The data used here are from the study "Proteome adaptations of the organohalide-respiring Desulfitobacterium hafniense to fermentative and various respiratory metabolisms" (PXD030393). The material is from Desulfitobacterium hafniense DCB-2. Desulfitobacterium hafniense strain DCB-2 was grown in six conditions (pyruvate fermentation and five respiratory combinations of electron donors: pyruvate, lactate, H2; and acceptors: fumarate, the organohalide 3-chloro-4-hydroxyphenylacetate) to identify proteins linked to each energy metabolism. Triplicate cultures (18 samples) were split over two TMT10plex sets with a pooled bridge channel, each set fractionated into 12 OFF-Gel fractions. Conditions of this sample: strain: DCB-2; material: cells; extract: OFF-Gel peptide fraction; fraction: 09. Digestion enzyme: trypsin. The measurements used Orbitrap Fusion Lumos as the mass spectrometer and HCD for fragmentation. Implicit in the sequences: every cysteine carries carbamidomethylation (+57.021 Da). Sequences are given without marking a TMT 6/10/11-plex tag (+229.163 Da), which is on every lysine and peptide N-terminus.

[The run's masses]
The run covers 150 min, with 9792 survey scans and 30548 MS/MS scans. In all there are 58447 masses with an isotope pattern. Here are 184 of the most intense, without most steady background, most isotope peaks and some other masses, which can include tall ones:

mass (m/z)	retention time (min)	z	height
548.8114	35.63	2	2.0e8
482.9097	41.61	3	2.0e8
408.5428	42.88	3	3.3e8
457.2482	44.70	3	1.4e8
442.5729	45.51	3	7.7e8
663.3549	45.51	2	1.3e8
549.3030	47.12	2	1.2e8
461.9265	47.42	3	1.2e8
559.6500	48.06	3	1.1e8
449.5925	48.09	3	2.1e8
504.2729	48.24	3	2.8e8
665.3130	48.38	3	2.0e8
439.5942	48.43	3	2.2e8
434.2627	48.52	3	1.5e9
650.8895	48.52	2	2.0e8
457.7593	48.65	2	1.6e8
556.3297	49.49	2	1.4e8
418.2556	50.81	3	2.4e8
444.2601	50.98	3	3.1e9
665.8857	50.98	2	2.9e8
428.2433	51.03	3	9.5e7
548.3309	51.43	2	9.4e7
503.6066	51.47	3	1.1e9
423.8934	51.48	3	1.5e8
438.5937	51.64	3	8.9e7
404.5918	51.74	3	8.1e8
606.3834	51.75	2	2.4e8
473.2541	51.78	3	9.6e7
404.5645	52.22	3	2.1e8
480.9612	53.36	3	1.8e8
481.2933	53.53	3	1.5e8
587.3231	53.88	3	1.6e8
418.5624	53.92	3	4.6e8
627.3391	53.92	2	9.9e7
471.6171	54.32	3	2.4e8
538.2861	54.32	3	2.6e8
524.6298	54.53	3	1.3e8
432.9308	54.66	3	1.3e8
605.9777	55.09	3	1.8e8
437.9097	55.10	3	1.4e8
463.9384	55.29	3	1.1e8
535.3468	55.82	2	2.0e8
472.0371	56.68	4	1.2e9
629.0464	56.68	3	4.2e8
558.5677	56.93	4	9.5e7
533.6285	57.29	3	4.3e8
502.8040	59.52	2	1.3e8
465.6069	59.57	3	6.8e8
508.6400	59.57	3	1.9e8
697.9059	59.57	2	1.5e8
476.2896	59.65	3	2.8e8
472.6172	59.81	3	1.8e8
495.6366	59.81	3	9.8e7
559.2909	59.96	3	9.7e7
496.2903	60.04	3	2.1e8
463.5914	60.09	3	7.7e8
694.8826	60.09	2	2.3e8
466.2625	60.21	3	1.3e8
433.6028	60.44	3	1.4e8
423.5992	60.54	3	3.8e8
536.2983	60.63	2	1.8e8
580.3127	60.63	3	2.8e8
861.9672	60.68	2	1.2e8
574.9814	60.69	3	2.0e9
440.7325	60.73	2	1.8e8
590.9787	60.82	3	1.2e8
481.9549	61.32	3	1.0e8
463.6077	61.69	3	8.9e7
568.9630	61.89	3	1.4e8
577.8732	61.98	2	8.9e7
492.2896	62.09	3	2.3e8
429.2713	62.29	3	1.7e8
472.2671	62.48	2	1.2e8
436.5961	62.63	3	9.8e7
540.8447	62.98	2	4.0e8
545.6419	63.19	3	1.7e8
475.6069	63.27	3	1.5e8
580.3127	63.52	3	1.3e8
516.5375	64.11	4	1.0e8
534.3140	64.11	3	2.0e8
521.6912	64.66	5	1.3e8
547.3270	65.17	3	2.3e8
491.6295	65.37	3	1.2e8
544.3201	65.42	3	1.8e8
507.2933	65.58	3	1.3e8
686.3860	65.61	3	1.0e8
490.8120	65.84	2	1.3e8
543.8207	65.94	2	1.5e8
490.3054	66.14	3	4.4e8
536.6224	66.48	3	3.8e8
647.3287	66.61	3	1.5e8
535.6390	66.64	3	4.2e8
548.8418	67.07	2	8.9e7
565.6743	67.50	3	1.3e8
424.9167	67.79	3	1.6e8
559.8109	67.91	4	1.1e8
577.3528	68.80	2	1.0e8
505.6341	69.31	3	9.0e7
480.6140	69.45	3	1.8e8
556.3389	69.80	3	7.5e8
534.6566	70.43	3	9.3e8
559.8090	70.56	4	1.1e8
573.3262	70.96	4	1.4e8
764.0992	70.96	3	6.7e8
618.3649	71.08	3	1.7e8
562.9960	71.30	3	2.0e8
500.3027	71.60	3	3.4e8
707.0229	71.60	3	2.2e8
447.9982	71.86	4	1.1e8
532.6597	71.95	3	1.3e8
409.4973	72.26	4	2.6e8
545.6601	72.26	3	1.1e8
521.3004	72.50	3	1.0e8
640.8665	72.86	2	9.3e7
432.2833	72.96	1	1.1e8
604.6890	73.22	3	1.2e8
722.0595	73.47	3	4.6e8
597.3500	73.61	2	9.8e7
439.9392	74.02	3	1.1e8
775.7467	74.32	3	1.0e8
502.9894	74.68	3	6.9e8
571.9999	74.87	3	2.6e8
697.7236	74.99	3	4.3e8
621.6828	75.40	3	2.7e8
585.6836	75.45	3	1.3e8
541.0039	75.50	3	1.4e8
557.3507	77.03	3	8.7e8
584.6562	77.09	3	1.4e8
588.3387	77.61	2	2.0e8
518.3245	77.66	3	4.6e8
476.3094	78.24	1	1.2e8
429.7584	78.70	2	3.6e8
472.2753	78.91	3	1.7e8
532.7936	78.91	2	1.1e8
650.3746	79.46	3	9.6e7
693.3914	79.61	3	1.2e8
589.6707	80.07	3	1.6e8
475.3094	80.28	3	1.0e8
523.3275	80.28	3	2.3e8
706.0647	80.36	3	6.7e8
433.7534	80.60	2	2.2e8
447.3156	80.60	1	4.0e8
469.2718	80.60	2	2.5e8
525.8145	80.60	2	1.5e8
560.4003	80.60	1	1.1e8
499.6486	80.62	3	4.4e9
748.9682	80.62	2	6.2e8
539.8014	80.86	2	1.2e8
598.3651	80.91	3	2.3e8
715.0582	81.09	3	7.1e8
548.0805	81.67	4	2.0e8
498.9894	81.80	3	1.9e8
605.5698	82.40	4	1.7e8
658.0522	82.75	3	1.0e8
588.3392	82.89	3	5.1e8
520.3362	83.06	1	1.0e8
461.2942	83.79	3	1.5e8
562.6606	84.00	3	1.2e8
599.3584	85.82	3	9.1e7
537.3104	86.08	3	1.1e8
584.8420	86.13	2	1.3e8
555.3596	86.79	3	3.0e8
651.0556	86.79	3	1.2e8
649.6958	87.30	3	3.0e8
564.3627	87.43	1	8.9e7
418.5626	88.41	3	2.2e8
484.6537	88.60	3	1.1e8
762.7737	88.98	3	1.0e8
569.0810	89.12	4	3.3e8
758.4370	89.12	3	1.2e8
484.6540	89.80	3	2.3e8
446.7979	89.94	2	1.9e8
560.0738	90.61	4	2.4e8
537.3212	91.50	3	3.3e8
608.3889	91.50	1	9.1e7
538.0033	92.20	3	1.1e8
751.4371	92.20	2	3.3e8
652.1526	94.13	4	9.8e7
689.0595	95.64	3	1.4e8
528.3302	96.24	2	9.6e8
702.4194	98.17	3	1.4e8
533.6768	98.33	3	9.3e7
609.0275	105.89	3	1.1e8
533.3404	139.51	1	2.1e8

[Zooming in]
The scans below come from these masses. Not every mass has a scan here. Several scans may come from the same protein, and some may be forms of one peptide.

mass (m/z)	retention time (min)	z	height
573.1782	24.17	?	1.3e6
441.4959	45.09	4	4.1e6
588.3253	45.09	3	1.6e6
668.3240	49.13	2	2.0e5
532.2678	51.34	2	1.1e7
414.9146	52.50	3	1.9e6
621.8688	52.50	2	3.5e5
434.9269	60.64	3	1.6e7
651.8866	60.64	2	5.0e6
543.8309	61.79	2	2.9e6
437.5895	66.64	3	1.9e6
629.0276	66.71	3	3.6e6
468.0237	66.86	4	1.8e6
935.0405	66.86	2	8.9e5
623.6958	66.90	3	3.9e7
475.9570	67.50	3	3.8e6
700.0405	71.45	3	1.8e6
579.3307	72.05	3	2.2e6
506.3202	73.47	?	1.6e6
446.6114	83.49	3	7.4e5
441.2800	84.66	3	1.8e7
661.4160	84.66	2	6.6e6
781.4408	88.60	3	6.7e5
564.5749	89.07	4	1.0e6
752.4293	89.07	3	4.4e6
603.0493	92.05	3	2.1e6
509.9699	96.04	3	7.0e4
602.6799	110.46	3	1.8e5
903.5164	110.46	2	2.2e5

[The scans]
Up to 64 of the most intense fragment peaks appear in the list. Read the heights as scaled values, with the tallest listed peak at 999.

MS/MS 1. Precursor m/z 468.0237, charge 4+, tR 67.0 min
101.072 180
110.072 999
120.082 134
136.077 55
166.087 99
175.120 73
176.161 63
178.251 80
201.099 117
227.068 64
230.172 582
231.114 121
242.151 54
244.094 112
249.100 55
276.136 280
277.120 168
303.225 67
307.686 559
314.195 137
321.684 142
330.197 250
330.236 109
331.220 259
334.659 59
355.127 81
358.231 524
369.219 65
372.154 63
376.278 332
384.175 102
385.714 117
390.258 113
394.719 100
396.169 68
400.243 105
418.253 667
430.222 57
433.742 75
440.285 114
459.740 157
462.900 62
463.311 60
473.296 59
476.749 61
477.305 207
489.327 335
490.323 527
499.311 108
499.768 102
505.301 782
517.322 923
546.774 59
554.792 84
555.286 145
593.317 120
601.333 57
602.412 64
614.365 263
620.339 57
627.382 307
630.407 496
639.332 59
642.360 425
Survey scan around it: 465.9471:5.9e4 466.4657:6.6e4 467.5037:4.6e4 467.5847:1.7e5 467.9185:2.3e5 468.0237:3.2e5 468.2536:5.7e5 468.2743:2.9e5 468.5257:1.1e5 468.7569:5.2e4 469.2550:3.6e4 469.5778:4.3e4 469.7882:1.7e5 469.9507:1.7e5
Best candidate: TSVLLQDQQHNK
Conf.: 99%
Source protein: Histone deacetylase superfamily (Dhaf_2733, B8FWE7)
Ion assignments: 376.278 y1 +K, 490.323 y2 +N, 627.382 y3 +H, 314.195 y3++, 499.768 y6++ +DQQ, 620.339 y8++ +LQ, 331.220 b1 +T, 418.253 b2 +S, 517.322 b3 +V, 630.407 b4 +L, 473.296 y2-NH3, 433.742 y5-NH3++, 554.792 y7-H2O++, 555.286 y7-NH3++, 400.243 b2-H2O, 499.311 b3-H2O, 303.225 a1, 390.258 a2, 489.327 a3, 602.412 a4, 242.151 internal LQ, 244.094 internal QD, 372.154 internal QDQ, 101.072 immonium Q, 110.072 immonium H, 230.172 whole tag

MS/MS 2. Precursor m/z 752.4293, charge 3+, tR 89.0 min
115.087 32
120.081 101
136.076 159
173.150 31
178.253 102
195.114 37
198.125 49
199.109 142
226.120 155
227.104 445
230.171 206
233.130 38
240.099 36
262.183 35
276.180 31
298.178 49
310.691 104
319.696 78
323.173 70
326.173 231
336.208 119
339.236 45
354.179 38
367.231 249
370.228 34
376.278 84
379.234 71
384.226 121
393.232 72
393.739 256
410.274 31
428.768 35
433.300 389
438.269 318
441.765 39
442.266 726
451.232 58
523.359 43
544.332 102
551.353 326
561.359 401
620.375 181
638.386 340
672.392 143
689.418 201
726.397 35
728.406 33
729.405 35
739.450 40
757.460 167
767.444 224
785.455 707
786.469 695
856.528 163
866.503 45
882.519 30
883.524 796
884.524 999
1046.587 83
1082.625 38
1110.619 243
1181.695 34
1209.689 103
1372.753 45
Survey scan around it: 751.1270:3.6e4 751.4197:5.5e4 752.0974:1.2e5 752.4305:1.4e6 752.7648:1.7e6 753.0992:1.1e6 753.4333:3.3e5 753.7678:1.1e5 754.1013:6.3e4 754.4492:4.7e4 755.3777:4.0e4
Best candidate: HAISFVPEVYPPQQGK
Conf.: 99%
Source protein: Rubrerythrin (Dhaf_2235, B8FSQ7)
Ion assignments: 376.278 y1 +K, 433.300 y2 +G, 561.359 y3 +Q, 689.418 y4 +Q, 786.469 y5 +P, 393.739 y5++, 883.524 y6 +P, 442.266 y6++, 1046.587 y7 +Y, 367.231 b1 +H, 438.269 b2 +A, 551.353 b3 +I, 276.180 b3++, 638.386 b4 +S, 319.696 b4++, 785.455 b5 +F, 393.232 b5++, 884.524 b6 +V, 1110.619 b8 +PE, 1209.689 b9 +V, 1372.753 b10 +Y, 544.332 y3-NH3, 672.392 y4-NH3, 620.375 b4-H2O, 310.691 b4-H2O++, 767.444 b5-H2O, 384.226 b5-H2O++, 726.397 b11-H2O++, 339.236 a1, 410.274 a2, 523.359 a3, 757.460 a5, 856.528 a6, 1082.625 a8, 1181.695 a9, 195.114 internal PP, 198.125 internal PQ-CO, 199.109 internal PE-CO, 226.120 internal PQ, 227.104 internal PE, 323.173 internal PPQ, 326.173 internal VPE, 354.179 internal PQQ, 451.232 internal PPQQ, 120.081 immonium F, 136.076 immonium Y, 230.171 whole tag

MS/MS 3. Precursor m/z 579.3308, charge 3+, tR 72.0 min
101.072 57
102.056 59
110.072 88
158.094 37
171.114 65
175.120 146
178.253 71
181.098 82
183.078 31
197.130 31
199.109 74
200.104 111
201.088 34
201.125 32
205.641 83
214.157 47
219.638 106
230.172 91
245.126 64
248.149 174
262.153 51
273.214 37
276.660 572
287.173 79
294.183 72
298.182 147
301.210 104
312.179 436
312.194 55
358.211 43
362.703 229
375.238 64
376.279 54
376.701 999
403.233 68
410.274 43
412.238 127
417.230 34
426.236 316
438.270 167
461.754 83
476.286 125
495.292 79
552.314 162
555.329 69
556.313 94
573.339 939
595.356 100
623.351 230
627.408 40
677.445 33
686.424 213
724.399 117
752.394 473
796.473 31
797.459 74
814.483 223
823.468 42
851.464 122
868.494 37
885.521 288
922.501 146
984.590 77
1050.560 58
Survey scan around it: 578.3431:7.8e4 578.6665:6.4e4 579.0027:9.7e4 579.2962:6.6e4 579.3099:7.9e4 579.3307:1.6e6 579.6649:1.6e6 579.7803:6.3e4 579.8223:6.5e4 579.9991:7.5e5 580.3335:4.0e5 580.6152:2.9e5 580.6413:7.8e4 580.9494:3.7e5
Best candidate: AHGGAEVAQLPTLSR
Conf.: 99%
Source protein: Beta-lactamase domain protein (Dhaf_2788, B8FX93)
Ion assignments: 175.120 y1 +R, 262.153 y2 +S, 375.238 y3 +L, 476.286 y4 +T, 573.339 y5 +P, 287.173 y5++, 686.424 y6 +L, 814.483 y7 +Q, 885.521 y8 +A, 984.590 y9 +V, 301.210 b1 +A, 438.270 b2 +H, 219.638 b2++, 495.292 b3 +G, 248.149 b3++, 552.314 b4 +G, 276.660 b4++, 623.351 b5 +A, 312.179 b5++, 752.394 b6 +E, 376.701 b6++, 851.464 b7 +V, 426.236 b7++, 922.501 b8 +A, 461.754 b8++, 1050.560 b9 +Q, 158.094 y1-NH3, 245.126 y2-NH3, 358.211 y3-NH3, 555.329 y5-H2O, 556.313 y5-NH3, 796.473 y7-H2O, 797.459 y7-NH3, 868.494 y8-NH3, 417.230 b7-H2O++, 273.214 a1, 410.274 a2, 595.356 a5, 724.399 a6, 823.468 a7, 171.114 internal VA, 181.098 internal PT-H2O, 183.078 internal AE-H2O, 199.109 internal PT, 200.104 internal AQ, 201.088 internal AE, 201.125 internal LS, 294.183 internal LPT-H2O, 312.194 internal LPT, 101.072 immonium Q, 102.056 immonium E, 110.072 immonium H, 230.172 whole tag

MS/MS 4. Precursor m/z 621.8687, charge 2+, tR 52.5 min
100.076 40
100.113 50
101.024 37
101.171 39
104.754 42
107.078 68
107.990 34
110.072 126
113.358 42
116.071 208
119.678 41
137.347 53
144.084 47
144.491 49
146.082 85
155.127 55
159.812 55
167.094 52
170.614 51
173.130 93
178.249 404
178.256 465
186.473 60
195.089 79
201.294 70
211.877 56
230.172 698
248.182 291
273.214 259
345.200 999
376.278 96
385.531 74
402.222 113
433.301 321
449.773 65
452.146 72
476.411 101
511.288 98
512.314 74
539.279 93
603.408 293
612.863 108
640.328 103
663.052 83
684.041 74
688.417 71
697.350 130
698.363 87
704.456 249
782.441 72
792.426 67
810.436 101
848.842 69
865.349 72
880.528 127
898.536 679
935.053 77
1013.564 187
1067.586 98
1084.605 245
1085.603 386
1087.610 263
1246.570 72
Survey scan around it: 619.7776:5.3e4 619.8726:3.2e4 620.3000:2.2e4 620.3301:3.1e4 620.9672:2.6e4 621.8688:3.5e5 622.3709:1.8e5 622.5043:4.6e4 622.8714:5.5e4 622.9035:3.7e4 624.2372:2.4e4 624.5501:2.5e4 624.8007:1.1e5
Best candidate: N(+0.98)GHTGIGK
Conf.: 99%
Source protein: Endoribonuclease YoeB (Dhaf_2605, B8FVC3)
Ion assignments: 376.278 y1 +K, 433.301 y2 +G, 603.408 y4 +GI, 704.456 y5 +T, 898.536 y7 +GH, 449.773 y7++, 345.200 b1 +N(+0.98), 402.222 b2 +G, 539.279 b3 +H, 640.328 b4 +T, 697.350 b5 +G, 810.436 b6 +I, 880.528 y7-H2O, 792.426 b6-H2O, 511.288 a3, 782.441 a6, 612.863 precursor-H2O++, 110.072 immonium H, 230.172 whole tag

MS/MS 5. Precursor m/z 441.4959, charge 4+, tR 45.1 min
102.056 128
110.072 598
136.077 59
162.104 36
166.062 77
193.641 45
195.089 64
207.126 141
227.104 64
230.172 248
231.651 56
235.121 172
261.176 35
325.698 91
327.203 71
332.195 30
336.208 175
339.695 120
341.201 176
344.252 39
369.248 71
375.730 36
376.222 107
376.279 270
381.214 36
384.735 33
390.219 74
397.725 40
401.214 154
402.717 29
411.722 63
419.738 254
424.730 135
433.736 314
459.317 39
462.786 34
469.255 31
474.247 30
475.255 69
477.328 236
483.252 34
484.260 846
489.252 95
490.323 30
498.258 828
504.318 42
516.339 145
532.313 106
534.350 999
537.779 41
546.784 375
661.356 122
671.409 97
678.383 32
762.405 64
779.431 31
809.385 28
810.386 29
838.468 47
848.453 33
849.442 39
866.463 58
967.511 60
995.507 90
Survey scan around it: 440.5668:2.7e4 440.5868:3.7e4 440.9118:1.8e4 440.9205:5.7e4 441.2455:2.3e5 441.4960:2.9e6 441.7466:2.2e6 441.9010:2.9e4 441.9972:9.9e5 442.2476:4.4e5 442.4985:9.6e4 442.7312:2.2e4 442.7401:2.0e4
Best candidate: RYETSEPHGTK
Conf.: 99%
Source protein: HAD superfamily (Subfamily IIIA) phosphatase, TIGR01668 (Dhaf_3538, B8FQ95)
Ion assignments: 376.279 y1 +K, 477.328 y2 +T, 534.350 y3 +G, 671.409 y4 +H, 336.208 y4++, 384.735 y5++ +P, 193.641 b1++ +R, 678.383 b3 +YE, 339.695 b3++, 779.431 b4 +T, 390.219 b4++, 866.463 b5 +S, 433.736 b5++, 995.507 b6 +E, 498.258 b6++, 546.784 b7++ +P, 459.317 y2-H2O, 516.339 y3-H2O, 327.203 y4-H2O++, 375.730 y5-H2O++, 376.222 y5-NH3++, 967.511 y7-NH3, 484.260 y7-NH3++, 532.313 b2-NH3, 661.356 b3-NH3, 762.405 b4-NH3, 381.214 b4-H2O++, 848.453 b5-H2O, 849.442 b5-NH3, 424.730 b5-H2O++, 489.252 b6-H2O++, 537.779 b7-H2O++, 838.468 a5, 195.089 internal HG, 207.126 internal PH-CO, 227.104 internal EP, 235.121 internal PH, 102.056 immonium E, 110.072 immonium H, 136.077 immonium Y, 230.172 whole tag

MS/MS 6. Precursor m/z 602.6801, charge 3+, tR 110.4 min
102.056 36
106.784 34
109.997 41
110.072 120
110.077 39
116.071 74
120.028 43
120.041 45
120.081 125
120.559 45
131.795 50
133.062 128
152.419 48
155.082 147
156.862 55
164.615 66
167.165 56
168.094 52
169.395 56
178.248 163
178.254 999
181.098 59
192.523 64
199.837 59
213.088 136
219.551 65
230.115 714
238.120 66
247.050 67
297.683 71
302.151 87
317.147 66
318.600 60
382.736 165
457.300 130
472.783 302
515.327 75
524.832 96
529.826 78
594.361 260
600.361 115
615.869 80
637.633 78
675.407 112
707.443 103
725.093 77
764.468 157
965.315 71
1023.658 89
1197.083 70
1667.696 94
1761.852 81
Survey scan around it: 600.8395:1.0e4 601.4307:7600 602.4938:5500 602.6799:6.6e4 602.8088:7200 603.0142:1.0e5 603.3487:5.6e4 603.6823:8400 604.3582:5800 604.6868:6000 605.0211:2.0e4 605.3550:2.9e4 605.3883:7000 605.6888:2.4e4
Best candidate: NIHLGPTLPGFLSPN
Conf.: 99%
Source protein: Hydroxylamine reductase (hcp, B8FWP2)
Ion assignments: 133.062 y1 +N, 230.115 y2 +P, 317.147 y3 +S, 457.300 b2 +NI, 594.361 b3 +H, 297.683 b3++, 707.443 b4 +L, 764.468 b5 +G, 382.736 b5++, 213.088 y2-NH3, 472.783 b7-H2O++, 155.082 internal GP, 302.151 internal PGF, 110.072 immonium H, 120.081 immonium F

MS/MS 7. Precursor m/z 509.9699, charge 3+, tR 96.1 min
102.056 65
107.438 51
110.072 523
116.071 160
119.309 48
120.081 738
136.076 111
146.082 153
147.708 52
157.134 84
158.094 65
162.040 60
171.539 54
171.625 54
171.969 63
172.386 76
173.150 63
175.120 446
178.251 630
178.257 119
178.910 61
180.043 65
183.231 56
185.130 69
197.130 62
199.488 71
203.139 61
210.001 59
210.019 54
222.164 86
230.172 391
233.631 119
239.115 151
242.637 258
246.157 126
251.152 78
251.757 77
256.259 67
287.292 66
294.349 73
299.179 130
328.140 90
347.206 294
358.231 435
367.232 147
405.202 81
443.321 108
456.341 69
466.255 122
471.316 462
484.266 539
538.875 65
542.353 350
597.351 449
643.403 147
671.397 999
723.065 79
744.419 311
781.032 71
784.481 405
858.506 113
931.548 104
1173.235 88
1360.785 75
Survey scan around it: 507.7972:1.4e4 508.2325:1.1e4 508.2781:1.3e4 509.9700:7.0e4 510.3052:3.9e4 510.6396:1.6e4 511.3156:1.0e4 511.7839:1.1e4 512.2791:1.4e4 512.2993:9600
Best candidate: QIAELFLHTAR
Conf.: 99%
Source protein: Rubrerythrin (Dhaf_2235, B8FSQ7)
Ion assignments: 175.120 y1 +R, 246.157 y2 +A, 347.206 y3 +T, 484.266 y4 +H, 242.637 y4++, 597.351 y5 +L, 299.179 y5++, 744.419 y6 +F, 358.231 b1 +Q, 471.316 b2 +I, 542.353 b3 +A, 671.397 b4 +E, 784.481 b5 +L, 931.548 b6 +F, 158.094 y1-NH3, 466.255 y4-H2O, 233.631 y4-H2O++, 443.321 a2, 643.403 a4, 157.134 internal IA-CO, 185.130 internal IA, 239.115 internal HT, 251.152 internal LH, 102.056 immonium E, 110.072 immonium H, 120.081 immonium F, 230.172 whole tag

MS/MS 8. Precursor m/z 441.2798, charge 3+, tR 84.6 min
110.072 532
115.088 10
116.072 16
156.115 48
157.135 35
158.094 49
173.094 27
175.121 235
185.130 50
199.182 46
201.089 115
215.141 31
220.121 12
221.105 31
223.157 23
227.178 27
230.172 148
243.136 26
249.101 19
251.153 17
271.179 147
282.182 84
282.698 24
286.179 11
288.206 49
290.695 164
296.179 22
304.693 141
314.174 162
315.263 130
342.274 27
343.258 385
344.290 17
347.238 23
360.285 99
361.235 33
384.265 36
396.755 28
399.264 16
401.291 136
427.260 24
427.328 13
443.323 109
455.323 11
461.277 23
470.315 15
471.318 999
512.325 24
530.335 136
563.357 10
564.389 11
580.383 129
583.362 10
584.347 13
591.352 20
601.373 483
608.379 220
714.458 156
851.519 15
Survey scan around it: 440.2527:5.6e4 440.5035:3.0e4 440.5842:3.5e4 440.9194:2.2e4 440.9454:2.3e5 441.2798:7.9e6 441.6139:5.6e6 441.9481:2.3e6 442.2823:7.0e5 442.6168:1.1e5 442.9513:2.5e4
Best candidate: IQHLAEIIR
Conf.: 99%
Source protein: Beta-lactamase domain protein (Dhaf_2788, B8FX93)
Ion assignments: 175.121 y1 +R, 288.206 y2 +I, 401.291 y3 +I, 530.335 y4 +E, 601.373 y5 +A, 714.458 y6 +L, 851.519 y7 +H, 343.258 b1 +I, 471.318 b2 +Q, 608.379 b3 +H, 304.693 b3++, 361.235 b4++ +L, 396.755 b5++ +A, 461.277 b6++ +E, 158.094 y1-NH3, 271.179 y2-NH3, 384.265 y3-NH3, 512.325 y4-H2O, 583.362 y5-H2O, 584.347 y5-NH3, 591.352 b3-NH3, 296.179 b3-NH3++, 315.263 a1, 443.323 a2, 580.383 a3, 157.135 internal LA-CO, 173.094 internal AE-CO, 185.130 internal LA, 199.182 internal II-CO, 201.089 internal AE, 215.141 internal EI-CO, 223.157 internal HL-CO, 227.178 internal II, 243.136 internal EI, 251.153 internal HL, 314.174 internal LAE, 427.260 internal LAEI, 110.072 immonium H, 230.172 whole tag

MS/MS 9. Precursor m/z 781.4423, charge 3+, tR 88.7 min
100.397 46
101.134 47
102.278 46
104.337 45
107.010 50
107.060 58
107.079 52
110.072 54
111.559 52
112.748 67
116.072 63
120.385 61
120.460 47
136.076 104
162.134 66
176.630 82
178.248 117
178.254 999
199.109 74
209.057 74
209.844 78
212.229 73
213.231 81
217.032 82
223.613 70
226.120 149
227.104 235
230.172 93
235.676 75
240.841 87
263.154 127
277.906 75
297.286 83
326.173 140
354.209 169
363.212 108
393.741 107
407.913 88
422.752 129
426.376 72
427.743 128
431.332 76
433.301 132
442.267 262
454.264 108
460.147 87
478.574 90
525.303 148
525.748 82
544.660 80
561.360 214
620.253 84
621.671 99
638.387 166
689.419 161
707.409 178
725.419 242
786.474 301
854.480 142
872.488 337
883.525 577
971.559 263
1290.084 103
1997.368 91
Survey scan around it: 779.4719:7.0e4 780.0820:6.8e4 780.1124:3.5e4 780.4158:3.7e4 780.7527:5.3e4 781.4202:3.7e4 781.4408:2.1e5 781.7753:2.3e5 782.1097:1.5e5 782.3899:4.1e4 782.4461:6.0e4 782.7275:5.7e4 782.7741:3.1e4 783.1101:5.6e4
Relative to scan 2, the neutral mass is about 87.04 Da heavier. Shared peaks include scan 2's y2, y3, y4, y5, y5++, y6 and y6++. Moved by the same mass, divided by the ion's charge: scan 2's b1 to 454.264 (b2 here), b2 to 525.303 (b3 here), b3 to 638.387 (b4 here), b4 to 725.419 (b5 here), b4++ to 363.212 (b5++ here).
Best candidate: SHAISFVPEVYPPQQGK
Conf.: 99%
Source protein: Rubrerythrin (Dhaf_2235, B8FSQ7)
Ion assignments: 433.301 y2 +GK, 561.360 y3 +Q, 689.419 y4 +Q, 786.474 y5 +P, 393.741 y5++, 883.525 y6 +P, 442.267 y6++, 454.264 b2 +SH, 525.303 b3 +A, 263.154 b3++, 638.387 b4 +I, 725.419 b5 +S, 363.212 b5++, 872.488 b6 +F, 971.559 b7 +V, 707.409 b5-H2O, 354.209 b5-H2O++, 854.480 b6-H2O, 427.743 b6-H2O++, 199.109 internal PE-CO, 226.120 internal PQ, 227.104 internal PE, 326.173 internal VPE, 110.072 immonium H, 136.076 immonium Y, 230.172 whole tag

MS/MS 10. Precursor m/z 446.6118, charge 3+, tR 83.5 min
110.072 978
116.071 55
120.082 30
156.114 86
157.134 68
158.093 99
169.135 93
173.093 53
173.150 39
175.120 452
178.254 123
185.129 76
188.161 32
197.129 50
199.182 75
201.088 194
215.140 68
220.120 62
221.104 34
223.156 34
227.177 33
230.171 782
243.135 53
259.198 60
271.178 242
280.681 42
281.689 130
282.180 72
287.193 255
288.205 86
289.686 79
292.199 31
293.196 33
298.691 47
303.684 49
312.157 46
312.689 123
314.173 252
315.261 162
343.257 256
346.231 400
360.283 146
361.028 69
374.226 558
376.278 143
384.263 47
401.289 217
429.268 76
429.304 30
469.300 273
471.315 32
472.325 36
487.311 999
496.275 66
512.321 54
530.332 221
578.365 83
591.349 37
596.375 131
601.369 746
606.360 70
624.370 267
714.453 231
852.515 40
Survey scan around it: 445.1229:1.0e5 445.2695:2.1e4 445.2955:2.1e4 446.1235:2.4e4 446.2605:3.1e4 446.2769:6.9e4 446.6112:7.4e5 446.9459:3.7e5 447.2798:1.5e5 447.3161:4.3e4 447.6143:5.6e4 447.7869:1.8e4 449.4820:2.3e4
Best candidate: IQH(+15.99)LAEIIR
Conf.: 40%
Source protein: Beta-lactamase domain protein (Dhaf_2788, B8FX93), if the peptide is right
Ion assignments: 175.120 y1 +R, 288.205 y2 +I, 401.289 y3 +I, 530.332 y4 +E, 601.369 y5 +A, 714.453 y6 +L, 343.257 b1 +I, 471.315 b2 +Q, 624.370 b3 +H(+15.99), 312.689 b3++, 158.093 y1-NH3, 271.178 y2-NH3, 384.263 y3-NH3, 512.321 y4-H2O, 606.360 b3-H2O, 303.684 b3-H2O++, 315.261 a1, 596.375 a3, 157.134 internal LA-CO, 173.093 internal AE-CO, 185.129 internal LA, 199.182 internal II-CO, 201.088 internal AE, 215.140 internal EI-CO, 227.177 internal II, 243.135 internal EI, 314.173 internal LAE, 110.072 immonium H, 230.171 whole tag

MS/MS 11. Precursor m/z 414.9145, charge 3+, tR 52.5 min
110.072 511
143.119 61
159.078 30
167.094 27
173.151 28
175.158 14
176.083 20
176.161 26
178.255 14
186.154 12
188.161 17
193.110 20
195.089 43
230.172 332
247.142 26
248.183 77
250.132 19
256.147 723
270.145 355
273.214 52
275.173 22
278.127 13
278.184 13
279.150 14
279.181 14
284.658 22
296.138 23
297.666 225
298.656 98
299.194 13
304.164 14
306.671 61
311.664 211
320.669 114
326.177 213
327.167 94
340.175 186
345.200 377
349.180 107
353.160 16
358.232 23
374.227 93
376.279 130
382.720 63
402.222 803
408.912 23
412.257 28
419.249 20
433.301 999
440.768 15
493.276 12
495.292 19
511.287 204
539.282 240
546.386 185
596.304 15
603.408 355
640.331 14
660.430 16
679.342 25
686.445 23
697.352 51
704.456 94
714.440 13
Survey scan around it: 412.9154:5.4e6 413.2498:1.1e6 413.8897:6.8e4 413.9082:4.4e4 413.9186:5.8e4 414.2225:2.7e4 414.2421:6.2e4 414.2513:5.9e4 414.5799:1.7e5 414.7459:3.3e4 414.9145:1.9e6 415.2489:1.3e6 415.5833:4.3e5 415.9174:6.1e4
Same neutral mass as scan 4, at another charge and at about the same time. Shared peaks include that scan's b2, b3, b4, b5, y1, y2, y4 and y5.
Best candidate: N(+0.98)GHTGIGK
Conf.: 99%
Source protein: Endoribonuclease YoeB (Dhaf_2605, B8FVC3)
Ion assignments: 376.279 y1 +K, 433.301 y2 +G, 546.386 y3 +I, 603.408 y4 +G, 704.456 y5 +T, 345.200 b1 +N(+0.98), 402.222 b2 +G, 539.282 b3 +H, 270.145 b3++, 640.331 b4 +T, 320.669 b4++, 697.352 b5 +G, 349.180 b5++, 686.445 y5-H2O, 412.257 y6-H2O++, 440.768 y7-H2O++, 311.664 b4-H2O++, 679.342 b5-H2O, 340.175 b5-H2O++, 374.227 a2, 511.287 a3, 408.912 precursor-H2O+++, 159.078 internal TG, 167.094 internal GH-CO, 195.089 internal GH, 278.127 internal GHT-H2O, 296.138 internal GHT, 353.160 internal GHTG, 110.072 immonium H, 230.172 whole tag

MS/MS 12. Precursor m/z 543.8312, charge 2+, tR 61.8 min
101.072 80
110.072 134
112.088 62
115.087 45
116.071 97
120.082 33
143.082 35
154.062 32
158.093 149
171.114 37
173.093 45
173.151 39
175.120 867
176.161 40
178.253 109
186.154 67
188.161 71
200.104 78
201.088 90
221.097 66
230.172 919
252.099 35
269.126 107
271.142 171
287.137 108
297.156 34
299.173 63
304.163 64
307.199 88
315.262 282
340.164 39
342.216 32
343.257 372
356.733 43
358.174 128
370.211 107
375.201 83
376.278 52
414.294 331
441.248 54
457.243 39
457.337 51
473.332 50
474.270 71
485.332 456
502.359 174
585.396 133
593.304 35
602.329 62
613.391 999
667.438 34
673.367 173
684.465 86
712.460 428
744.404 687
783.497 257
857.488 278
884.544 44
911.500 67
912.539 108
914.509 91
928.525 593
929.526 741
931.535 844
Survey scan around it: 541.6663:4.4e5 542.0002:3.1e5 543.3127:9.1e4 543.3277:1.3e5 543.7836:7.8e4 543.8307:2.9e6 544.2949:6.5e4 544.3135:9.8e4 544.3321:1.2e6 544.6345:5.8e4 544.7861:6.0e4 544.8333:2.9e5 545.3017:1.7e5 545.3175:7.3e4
Best candidate: IAAQVAER
Conf.: 99%
Source protein: Rubrerythrin (Dhaf_2235, B8FSQ7)
Ion assignments: 175.120 y1 +R, 304.163 y2 +E, 375.201 y3 +A, 474.270 y4 +V, 602.329 y5 +Q, 673.367 y6 +A, 744.404 y7 +A, 343.257 b1 +I, 414.294 b2 +A, 485.332 b3 +A, 613.391 b4 +Q, 712.460 b5 +V, 783.497 b6 +A, 912.539 b7 +E, 158.093 y1-NH3, 287.137 y2-NH3, 358.174 y3-NH3, 457.243 y4-NH3, 315.262 a1, 457.337 a3, 585.396 a4, 684.465 a5, 884.544 a7, 115.087 internal AA-CO, 143.082 internal AA, 171.114 internal VA, 173.093 internal AE-CO, 200.104 internal AQ, 201.088 internal AE, 271.142 internal AAQ, 299.173 internal AQV, 370.211 internal AAQV, 101.072 immonium Q, 112.088 immonium R-NH3, 230.172 whole tag

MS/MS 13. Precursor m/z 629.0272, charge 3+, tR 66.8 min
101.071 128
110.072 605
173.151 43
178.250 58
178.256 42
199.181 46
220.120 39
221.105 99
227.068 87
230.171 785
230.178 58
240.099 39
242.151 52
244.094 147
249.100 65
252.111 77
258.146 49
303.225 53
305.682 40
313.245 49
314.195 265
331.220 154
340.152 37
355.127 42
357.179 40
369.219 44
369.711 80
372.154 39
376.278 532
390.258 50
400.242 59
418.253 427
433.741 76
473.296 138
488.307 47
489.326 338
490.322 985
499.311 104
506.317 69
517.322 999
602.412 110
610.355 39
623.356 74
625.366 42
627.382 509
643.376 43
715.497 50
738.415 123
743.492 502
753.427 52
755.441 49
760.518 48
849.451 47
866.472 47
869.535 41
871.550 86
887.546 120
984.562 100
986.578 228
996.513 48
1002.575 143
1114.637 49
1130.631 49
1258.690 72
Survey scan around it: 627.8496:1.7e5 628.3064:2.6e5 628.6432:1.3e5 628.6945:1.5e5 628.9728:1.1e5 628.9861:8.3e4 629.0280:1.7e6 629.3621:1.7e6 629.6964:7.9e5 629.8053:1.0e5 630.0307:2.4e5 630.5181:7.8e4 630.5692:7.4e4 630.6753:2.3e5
Best candidate: not identified

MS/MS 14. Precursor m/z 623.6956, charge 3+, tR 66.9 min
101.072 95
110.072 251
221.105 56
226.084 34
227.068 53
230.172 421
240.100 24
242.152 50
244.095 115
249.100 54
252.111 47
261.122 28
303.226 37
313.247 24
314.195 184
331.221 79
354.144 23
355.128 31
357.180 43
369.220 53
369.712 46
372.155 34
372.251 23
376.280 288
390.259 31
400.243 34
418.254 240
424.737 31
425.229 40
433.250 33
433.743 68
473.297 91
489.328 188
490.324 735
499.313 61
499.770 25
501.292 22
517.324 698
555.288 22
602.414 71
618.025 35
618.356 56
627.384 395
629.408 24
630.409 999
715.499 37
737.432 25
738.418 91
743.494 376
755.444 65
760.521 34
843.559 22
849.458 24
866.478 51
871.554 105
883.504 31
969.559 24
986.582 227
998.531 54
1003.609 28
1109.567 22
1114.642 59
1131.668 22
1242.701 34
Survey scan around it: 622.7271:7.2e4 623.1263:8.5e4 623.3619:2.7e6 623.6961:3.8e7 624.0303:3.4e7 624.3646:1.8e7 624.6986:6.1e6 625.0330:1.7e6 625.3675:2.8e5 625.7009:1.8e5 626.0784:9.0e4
Same neutral mass as scan 1, at another charge and at about the same time. Shared peaks include that scan's b2, b3, b4, y1, y2, y3, y3++ and y6++.
Best candidate: TSVLLQDQQHNK
Conf.: 99%
Source protein: Histone deacetylase superfamily (Dhaf_2733, B8FWE7)
Ion assignments: 376.280 y1 +K, 490.324 y2 +N, 627.384 y3 +H, 314.195 y3++, 755.444 y4 +Q, 883.504 y5 +Q, 998.531 y6 +D, 499.770 y6++, 331.221 b1 +T, 418.254 b2 +S, 517.324 b3 +V, 630.409 b4 +L, 743.494 b5 +L, 871.554 b6 +Q, 986.582 b7 +D, 1114.642 b8 +Q, 1242.701 b9 +Q, 473.297 y2-NH3, 737.432 y4-H2O, 738.418 y4-NH3, 369.712 y4-NH3++, 866.478 y5-NH3, 433.743 y5-NH3++, 1109.567 y7-NH3, 555.288 y7-NH3++, 400.243 b2-H2O, 499.313 b3-H2O, 969.559 b7-NH3, 303.226 a1, 390.259 a2, 489.328 a3, 602.414 a4, 715.499 a5, 843.559 a6, 618.025 precursor-NH3+++, 242.152 internal LQ, 244.095 internal QD, 252.111 internal HN, 357.180 internal LQD, 372.155 internal QDQ, 101.072 immonium Q, 110.072 immonium H, 230.172 whole tag, 618.356 precursor-NH3+++ isotope

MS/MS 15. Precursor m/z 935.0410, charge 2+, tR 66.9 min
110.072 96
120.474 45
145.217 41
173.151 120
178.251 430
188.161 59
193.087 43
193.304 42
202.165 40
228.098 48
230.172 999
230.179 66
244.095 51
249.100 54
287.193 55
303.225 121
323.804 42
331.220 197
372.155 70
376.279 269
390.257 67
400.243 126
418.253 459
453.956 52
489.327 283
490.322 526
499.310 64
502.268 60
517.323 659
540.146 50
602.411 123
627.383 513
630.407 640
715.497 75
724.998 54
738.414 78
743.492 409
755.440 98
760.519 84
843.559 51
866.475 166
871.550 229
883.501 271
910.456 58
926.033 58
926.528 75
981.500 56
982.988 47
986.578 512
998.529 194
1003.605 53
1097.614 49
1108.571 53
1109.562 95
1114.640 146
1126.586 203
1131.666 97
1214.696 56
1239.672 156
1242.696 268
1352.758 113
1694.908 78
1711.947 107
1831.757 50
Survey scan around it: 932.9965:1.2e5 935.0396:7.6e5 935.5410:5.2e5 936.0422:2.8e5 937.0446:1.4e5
Same neutral mass as scan 1, at another charge and at about the same time. Recurring here: that scan's b1, b2, b3, b4, y1, y2 and y3.
Best candidate: TSVLLQDQQHNK
Conf.: 99%
Source protein: Histone deacetylase superfamily (Dhaf_2733, B8FWE7)
Ion assignments: 376.279 y1 +K, 490.322 y2 +N, 627.383 y3 +H, 755.440 y4 +Q, 883.501 y5 +Q, 998.529 y6 +D, 1126.586 y7 +Q, 1239.672 y8 +L, 1352.758 y9 +L, 331.220 b1 +T, 418.253 b2 +S, 517.323 b3 +V, 630.407 b4 +L, 743.492 b5 +L, 871.550 b6 +Q, 986.578 b7 +D, 1114.640 b8 +Q, 1242.696 b9 +Q, 738.414 y4-NH3, 866.475 y5-NH3, 981.500 y6-NH3, 1108.571 y7-H2O, 1109.562 y7-NH3, 400.243 b2-H2O, 499.310 b3-H2O, 1097.614 b8-NH3, 303.225 a1, 390.257 a2, 489.327 a3, 602.411 a4, 715.497 a5, 843.559 a6, 1214.696 a9, 926.033 precursor-H2O++, 926.528 precursor-NH3++, 244.095 internal QD, 372.155 internal QDQ, 110.072 immonium H, 230.172 whole tag

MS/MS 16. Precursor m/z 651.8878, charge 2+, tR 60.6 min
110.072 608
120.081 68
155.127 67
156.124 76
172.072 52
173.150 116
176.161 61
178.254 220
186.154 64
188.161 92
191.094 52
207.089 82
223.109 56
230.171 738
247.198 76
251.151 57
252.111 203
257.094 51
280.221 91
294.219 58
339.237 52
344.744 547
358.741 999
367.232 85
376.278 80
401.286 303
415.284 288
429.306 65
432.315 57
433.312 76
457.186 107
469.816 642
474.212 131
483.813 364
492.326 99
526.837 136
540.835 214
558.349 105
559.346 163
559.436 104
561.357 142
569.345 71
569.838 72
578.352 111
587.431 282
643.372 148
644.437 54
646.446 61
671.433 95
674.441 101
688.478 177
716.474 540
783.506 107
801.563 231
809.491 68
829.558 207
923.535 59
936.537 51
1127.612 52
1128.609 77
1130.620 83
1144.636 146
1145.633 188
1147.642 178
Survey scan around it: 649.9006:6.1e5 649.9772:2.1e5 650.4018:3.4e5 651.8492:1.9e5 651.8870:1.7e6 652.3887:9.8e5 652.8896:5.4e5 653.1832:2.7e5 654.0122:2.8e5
Best candidate: KEIHNGF
Conf.: 98%
Source protein: Histone deacetylase superfamily (Dhaf_2733, B8FWE7)
Ion assignments: 223.109 y2 +GF, 474.212 y4 +HN, 587.431 b1 +K, 716.474 b2 +E, 829.558 b3 +I, 483.813 b4++ +H, 540.835 b5++ +N, 569.345 b6++ +G, 457.186 y4-NH3, 559.436 a1, 688.478 a2, 801.563 a3, 643.372 precursor-NH3++, 110.072 immonium H, 120.081 immonium F, 230.171 whole tag

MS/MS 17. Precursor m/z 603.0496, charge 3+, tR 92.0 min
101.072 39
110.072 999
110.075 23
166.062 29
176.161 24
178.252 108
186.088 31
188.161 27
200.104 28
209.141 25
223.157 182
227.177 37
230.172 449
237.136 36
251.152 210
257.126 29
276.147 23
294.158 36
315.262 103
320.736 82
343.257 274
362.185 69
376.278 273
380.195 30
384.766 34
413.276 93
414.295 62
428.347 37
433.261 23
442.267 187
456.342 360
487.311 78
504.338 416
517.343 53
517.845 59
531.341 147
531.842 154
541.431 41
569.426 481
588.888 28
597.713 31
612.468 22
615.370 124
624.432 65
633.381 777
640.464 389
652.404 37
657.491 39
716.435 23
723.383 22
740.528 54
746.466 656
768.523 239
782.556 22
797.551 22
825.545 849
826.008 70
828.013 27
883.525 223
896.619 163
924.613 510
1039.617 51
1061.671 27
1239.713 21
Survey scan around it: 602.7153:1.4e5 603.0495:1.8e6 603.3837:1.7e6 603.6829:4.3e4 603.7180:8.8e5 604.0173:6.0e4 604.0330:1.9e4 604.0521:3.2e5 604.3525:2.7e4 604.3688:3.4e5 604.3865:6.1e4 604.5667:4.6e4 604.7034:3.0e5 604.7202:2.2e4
Best candidate: LLLAQGVHLEQK
Conf.: 99%
Source protein: FAD dependent oxidoreductase (Dhaf_0834, B8FX11)
Ion assignments: 376.278 y1 +K, 504.338 y2 +Q, 633.381 y3 +E, 746.466 y4 +L, 883.525 y5 +H, 442.267 y5++, 1039.617 y7 +GV, 343.257 b1 +L, 456.342 b2 +L, 569.426 b3 +L, 640.464 b4 +A, 768.523 b5 +Q, 825.545 b6 +G, 924.613 b7 +V, 1061.671 b8 +H, 531.341 b8++, 652.404 b10++ +LE, 716.435 b11++ +Q, 487.311 y2-NH3, 615.370 y3-H2O, 433.261 y5-H2O++, 315.262 a1, 428.347 a2, 541.431 a3, 612.468 a4, 740.528 a5, 797.551 a6, 896.619 a7, 186.088 internal QG, 200.104 internal AQ, 209.141 internal VH-CO, 223.157 internal HL-CO, 227.177 internal LL, 237.136 internal VH, 251.152 internal HL, 257.126 internal AQG, 294.158 internal GVH, 362.185 internal HLE-H2O, 380.195 internal HLE, 101.072 immonium Q, 110.072 immonium H, 230.172 whole tag, 531.842 b8++ isotope

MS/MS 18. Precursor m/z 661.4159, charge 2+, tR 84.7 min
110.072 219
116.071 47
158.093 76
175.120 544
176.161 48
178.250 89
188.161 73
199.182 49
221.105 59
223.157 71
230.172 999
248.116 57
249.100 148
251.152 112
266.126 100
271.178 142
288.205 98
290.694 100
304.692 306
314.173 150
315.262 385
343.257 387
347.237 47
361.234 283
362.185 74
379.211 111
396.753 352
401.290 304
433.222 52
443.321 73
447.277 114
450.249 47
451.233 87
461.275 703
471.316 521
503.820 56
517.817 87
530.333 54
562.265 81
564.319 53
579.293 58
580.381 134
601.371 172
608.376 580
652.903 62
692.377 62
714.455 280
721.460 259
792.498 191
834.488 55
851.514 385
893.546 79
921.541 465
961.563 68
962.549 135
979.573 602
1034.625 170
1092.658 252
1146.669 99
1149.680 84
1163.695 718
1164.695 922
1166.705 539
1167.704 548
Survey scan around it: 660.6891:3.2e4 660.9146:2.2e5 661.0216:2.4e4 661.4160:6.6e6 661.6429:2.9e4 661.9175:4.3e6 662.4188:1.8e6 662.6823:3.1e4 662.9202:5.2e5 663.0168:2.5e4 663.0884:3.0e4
Same neutral mass as scan 8, in a different charge state and at about the same time. The peaks in common include that scan's b6++, y1, y2, y3, y4, y5, y6 and y7.
Best candidate: IQHLAEIIR
Conf.: 99%
Source protein: Beta-lactamase domain protein (Dhaf_2788, B8FX93)
Ion assignments: 175.120 y1 +R, 288.205 y2 +I, 401.290 y3 +I, 530.333 y4 +E, 601.371 y5 +A, 714.455 y6 +L, 851.514 y7 +H, 979.573 y8 +Q, 343.257 b1 +I, 471.316 b2 +Q, 608.376 b3 +H, 721.460 b4 +L, 361.234 b4++, 792.498 b5 +A, 396.753 b5++, 921.541 b6 +E, 461.275 b6++, 1034.625 b7 +I, 517.817 b7++, 158.093 y1-NH3, 271.178 y2-NH3, 834.488 y7-NH3, 961.563 y8-H2O, 962.549 y8-NH3, 315.262 a1, 443.321 a2, 580.381 a3, 893.546 a6, 652.903 precursor-NH3++, 223.157 internal HL-CO, 251.152 internal HL, 266.126 internal QH, 314.173 internal LAE, 379.211 internal QHL, 450.249 internal QHLA, 451.233 internal HLAE, 110.072 immonium H, 230.172 whole tag

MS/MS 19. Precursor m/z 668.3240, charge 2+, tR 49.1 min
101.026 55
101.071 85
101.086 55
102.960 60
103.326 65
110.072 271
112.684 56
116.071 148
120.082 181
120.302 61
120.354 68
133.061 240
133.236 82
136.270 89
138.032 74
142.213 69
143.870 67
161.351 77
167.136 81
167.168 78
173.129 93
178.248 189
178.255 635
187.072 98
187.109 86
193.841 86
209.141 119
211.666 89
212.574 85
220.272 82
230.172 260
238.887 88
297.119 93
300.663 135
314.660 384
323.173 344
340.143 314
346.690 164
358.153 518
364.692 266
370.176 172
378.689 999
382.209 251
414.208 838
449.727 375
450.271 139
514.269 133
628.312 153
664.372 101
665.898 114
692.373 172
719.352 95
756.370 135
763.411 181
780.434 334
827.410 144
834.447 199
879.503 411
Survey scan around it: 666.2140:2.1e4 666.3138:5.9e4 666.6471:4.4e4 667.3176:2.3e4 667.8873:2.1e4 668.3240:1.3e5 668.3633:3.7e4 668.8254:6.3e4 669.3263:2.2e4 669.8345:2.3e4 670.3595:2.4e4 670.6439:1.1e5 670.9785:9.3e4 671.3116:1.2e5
Best candidate: M(+15.99)HNQAAFSAN
Conf.: 95%
Source protein: Abortive phage infection protein C-terminal domain-containing protein (Dhaf_2826, B8FXD1)
Ion assignments: 133.061 y1 +N, 514.269 b2 +M(+15.99)H, 628.312 b3 +N, 756.370 b4 +Q, 827.410 b5 +A, 414.208 b5++, 449.727 b6++ +A, 187.072 y2-NH3, 450.271 b2-CH4SO, 692.373 b4-CH4SO, 763.411 b5-CH4SO, 834.447 b6-CH4SO, 101.071 immonium Q, 110.072 immonium H, 120.082 immonium F, 230.172 whole tag

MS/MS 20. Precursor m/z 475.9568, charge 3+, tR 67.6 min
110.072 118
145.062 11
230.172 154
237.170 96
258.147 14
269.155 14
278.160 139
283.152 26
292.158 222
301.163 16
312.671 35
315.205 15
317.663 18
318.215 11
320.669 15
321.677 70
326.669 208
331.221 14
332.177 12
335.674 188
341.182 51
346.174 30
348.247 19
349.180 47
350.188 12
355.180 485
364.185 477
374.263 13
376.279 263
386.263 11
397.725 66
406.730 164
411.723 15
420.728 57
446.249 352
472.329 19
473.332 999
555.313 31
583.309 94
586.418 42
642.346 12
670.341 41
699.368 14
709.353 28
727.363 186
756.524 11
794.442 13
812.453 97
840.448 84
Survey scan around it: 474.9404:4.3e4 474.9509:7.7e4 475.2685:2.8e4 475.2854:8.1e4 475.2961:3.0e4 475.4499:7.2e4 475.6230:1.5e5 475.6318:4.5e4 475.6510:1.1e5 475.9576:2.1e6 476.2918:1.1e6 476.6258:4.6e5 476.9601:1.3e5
Best candidate: TDHSGLIPK
Conf.: 99%
Source protein: Beta-lactamase domain protein (Dhaf_2788, B8FX93)
Ion assignments: 376.279 y1 +K, 473.332 y2 +P, 237.170 y2++, 586.418 y3 +I, 756.524 y5 +GL, 331.221 b1 +T, 446.249 b2 +D, 583.309 b3 +H, 292.158 b3++, 670.341 b4 +S, 335.674 b4++, 727.363 b5 +G, 364.185 b5++, 840.448 b6 +L, 420.728 b6++, 283.152 b3-H2O++, 326.669 b4-H2O++, 709.353 b5-H2O, 355.180 b5-H2O++, 411.723 b6-H2O++, 555.313 a3, 642.346 a4, 699.368 a5, 812.453 a6, 145.062 internal SG, 258.147 internal SGL, 110.072 immonium H, 230.172 whole tag

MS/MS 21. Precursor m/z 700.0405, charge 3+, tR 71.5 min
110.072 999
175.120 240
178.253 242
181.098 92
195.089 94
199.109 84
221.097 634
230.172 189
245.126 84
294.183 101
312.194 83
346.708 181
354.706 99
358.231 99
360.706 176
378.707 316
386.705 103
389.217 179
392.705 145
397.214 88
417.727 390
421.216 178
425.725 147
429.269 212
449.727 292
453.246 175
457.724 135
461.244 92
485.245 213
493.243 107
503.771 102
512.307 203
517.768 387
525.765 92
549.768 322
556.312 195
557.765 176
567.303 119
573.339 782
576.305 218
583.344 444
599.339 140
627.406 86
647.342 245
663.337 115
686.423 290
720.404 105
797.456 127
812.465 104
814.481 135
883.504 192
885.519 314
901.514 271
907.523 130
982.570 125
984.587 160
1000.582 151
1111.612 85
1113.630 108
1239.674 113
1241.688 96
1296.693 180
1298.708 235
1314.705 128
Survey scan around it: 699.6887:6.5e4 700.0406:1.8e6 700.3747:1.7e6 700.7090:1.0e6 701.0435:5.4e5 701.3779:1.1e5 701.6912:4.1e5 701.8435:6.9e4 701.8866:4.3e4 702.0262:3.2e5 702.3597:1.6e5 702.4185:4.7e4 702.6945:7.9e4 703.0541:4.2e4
Best candidate: QAM(+15.99)AH(+15.99)GGAEVAQLPTLSR
Conf.: 30%
Source protein: Beta-lactamase domain protein (Dhaf_2788, B8FX93), if the peptide is right
Ion assignments: 175.120 y1 +R, 573.339 y5, 686.423 y6 +L, 814.481 y7 +Q, 885.519 y8 +A, 984.587 y9 +V, 1113.630 y10 +E, 1241.688 y12 +GA, 1298.708 y13 +G, 358.231 b1 +Q, 429.269 b2 +A, 576.305 b3 +M(+15.99), 647.342 b4 +A, 457.724 b7++ +H(+15.99)GG, 493.243 b8++ +A, 557.765 b9++ +E, 245.126 y2-NH3, 556.312 y5-NH3, 797.456 y7-NH3, 512.307 b3-CH4SO, 583.344 b4-CH4SO, 294.183 internal LPT-H2O, 312.194 internal LPT, 110.072 immonium H, 230.172 whole tag

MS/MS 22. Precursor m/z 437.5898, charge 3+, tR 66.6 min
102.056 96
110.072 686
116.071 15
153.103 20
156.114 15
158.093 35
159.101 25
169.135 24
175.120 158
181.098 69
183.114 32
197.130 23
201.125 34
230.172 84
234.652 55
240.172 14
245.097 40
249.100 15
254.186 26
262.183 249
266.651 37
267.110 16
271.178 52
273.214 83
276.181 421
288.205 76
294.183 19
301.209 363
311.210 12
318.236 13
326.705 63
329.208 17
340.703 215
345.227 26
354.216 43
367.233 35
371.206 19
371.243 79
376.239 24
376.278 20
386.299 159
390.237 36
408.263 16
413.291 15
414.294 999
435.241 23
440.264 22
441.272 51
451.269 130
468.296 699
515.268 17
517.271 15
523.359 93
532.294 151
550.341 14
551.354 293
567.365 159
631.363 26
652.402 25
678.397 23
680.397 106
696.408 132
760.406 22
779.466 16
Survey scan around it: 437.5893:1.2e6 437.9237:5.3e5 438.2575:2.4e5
Best candidate: ALHEVPM(+15.99)IR
Conf.: 99%
Source protein: 2-hydroxyglutaryl-CoA dehydratase D-component (Dhaf_1100, B8FZT6)
Ion assignments: 175.120 y1 +R, 288.205 y2 +I, 435.241 y3 +M(+15.99), 532.294 y4 +P, 266.651 y4++, 631.363 y5 +V, 760.406 y6 +E, 301.209 b1 +A, 414.294 b2 +L, 551.354 b3 +H, 276.181 b3++, 680.397 b4 +E, 340.703 b4++, 779.466 b5 +V, 390.237 b5++, 158.093 y1-NH3, 271.178 y2-NH3, 371.243 y3-CH4SO, 468.296 y4-CH4SO, 515.268 y4-NH3, 234.652 y4-CH4SO++, 567.365 y5-CH4SO, 696.408 y6-CH4SO, 273.214 a1, 386.299 a2, 523.359 a3, 652.402 a4, 169.135 internal VP-CO, 197.130 internal VP, 245.097 internal PM(+15.99), 249.100 internal HE-H2O, 267.110 internal HE, 102.056 immonium E, 110.072 immonium H, 230.172 whole tag

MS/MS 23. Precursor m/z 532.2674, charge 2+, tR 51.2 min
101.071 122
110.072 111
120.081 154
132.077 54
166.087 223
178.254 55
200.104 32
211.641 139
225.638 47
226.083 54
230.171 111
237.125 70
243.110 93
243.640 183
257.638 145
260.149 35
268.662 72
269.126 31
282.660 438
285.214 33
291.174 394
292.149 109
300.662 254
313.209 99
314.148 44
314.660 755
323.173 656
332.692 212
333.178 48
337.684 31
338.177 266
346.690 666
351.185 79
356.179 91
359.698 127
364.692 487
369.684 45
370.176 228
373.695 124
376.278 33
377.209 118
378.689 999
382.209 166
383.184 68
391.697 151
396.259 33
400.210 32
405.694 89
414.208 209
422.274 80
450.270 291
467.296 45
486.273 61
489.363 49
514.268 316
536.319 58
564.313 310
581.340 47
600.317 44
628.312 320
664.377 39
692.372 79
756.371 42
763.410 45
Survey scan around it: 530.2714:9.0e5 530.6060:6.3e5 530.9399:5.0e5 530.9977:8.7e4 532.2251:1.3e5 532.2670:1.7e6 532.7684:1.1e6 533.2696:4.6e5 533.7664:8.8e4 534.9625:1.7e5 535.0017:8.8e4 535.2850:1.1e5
Compared with scan 19, this peptide measures about 272.11 Da lighter. Recurring here: scan 19's b2, b3, b4 and b5++.
Best candidate: M(+15.99)HNQAAF
Conf.: 99%
Source protein: Abortive phage infection protein C-terminal domain-containing protein (Dhaf_2826, B8FXD1)
Ion assignments: 166.087 y1 +F, 237.125 y2 +A, 377.209 b1 +M(+15.99), 514.268 b2 +H, 628.312 b3 +N, 756.371 b4 +Q, 378.689 b4++, 414.208 b5++ +A, 450.270 b2-CH4SO, 564.313 b3-CH4SO, 692.372 b4-CH4SO, 369.684 b4-H2O++, 370.176 b4-NH3++, 763.410 b5-CH4SO, 405.694 b5-NH3++, 486.273 a2, 600.317 a3, 314.148 internal NQA, 101.071 immonium Q, 110.072 immonium H, 120.081 immonium F, 230.171 whole tag

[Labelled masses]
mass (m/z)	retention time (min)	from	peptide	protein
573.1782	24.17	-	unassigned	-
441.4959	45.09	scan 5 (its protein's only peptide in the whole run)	RYETSEPHGTK	HAD superfamily (Subfamily IIIA) phosphatase, TIGR01668 (B8FQ95) (rests on one peptide)
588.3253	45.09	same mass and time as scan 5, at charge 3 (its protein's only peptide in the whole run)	RYETSEPHGTK	HAD superfamily (Subfamily IIIA) phosphatase, TIGR01668 (B8FQ95) (rests on one peptide)
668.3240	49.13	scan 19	M(+15.99)HNQAAFSAN	Abortive phage infection protein C-terminal domain-containing protein (B8FXD1)
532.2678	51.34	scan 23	M(+15.99)HNQAAF	Abortive phage infection protein C-terminal domain-containing protein (B8FXD1)
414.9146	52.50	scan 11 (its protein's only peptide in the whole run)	N(+0.98)GHTGIGK	Endoribonuclease YoeB (B8FVC3) (rests on one peptide)
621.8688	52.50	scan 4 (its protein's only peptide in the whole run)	N(+0.98)GHTGIGK	Endoribonuclease YoeB (B8FVC3) (rests on one peptide)
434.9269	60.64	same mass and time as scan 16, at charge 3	KEIHNGF	Histone deacetylase superfamily (B8FWE7)
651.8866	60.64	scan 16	KEIHNGF	Histone deacetylase superfamily (B8FWE7)
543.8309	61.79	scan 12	IAAQVAER	Rubrerythrin (B8FSQ7)
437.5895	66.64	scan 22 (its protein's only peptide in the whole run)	ALHEVPM(+15.99)IR	2-hydroxyglutaryl-CoA dehydratase D-component (B8FZT6) (rests on one peptide)
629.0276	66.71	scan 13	unassigned	-
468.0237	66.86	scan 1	TSVLLQDQQHNK	Histone deacetylase superfamily (B8FWE7)
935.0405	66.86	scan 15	TSVLLQDQQHNK	Histone deacetylase superfamily (B8FWE7)
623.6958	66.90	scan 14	TSVLLQDQQHNK	Histone deacetylase superfamily (B8FWE7)
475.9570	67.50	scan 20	TDHSGLIPK	Beta-lactamase domain protein (B8FX93)
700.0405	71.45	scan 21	QAM(+15.99)AH(+15.99)GGAEVAQLPTLSR (only a guess)	Beta-lactamase domain protein (B8FX93), if the peptide is right
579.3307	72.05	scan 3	AHGGAEVAQLPTLSR	Beta-lactamase domain protein (B8FX93)
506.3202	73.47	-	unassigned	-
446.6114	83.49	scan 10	IQH(+15.99)LAEIIR (only a guess)	Beta-lactamase domain protein (B8FX93), if the peptide is right
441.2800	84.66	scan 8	IQHLAEIIR	Beta-lactamase domain protein (B8FX93)
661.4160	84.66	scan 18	IQHLAEIIR	Beta-lactamase domain protein (B8FX93)
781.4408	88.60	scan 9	SHAISFVPEVYPPQQGK	Rubrerythrin (B8FSQ7)
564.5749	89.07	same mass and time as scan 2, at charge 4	HAISFVPEVYPPQQGK	Rubrerythrin (B8FSQ7)
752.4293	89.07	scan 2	HAISFVPEVYPPQQGK	Rubrerythrin (B8FSQ7)
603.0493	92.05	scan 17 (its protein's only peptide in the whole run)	LLLAQGVHLEQK	FAD dependent oxidoreductase (B8FX11) (rests on one peptide)
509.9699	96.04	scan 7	QIAELFLHTAR	Rubrerythrin (B8FSQ7)
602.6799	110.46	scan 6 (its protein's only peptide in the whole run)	NIHLGPTLPGFLSPN	hcp (rests on one peptide)
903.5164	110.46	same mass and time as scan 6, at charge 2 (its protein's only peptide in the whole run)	NIHLGPTLPGFLSPN	hcp (rests on one peptide)

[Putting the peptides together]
- Scans 1, 14, 15 and 16: 2 peptides of Histone deacetylase superfamily (Dhaf_2733, B8FWE7). These scans cover residues 93-99 and 417-428 of its 441 residues.
- Scans 2, 7, 9 and 12: 4 peptides of Rubrerythrin (Dhaf_2235, B8FSQ7). These scans cover residues 50-66, 87-94 and 255-265 of its 392 residues.
- Scans 3, 8, 18 and 20: 3 peptides of Beta-lactamase domain protein (Dhaf_2788, B8FX93). These scans cover residues 64-72, 226-234 and 496-510 of its 570 residues. Scans 10 and 21 may belong here too.
- Scans 19 and 23: 2 peptides of Abortive phage infection protein C-terminal domain-containing protein (Dhaf_2826, B8FXD1). These scans cover residues 39-48 of its 659 residues.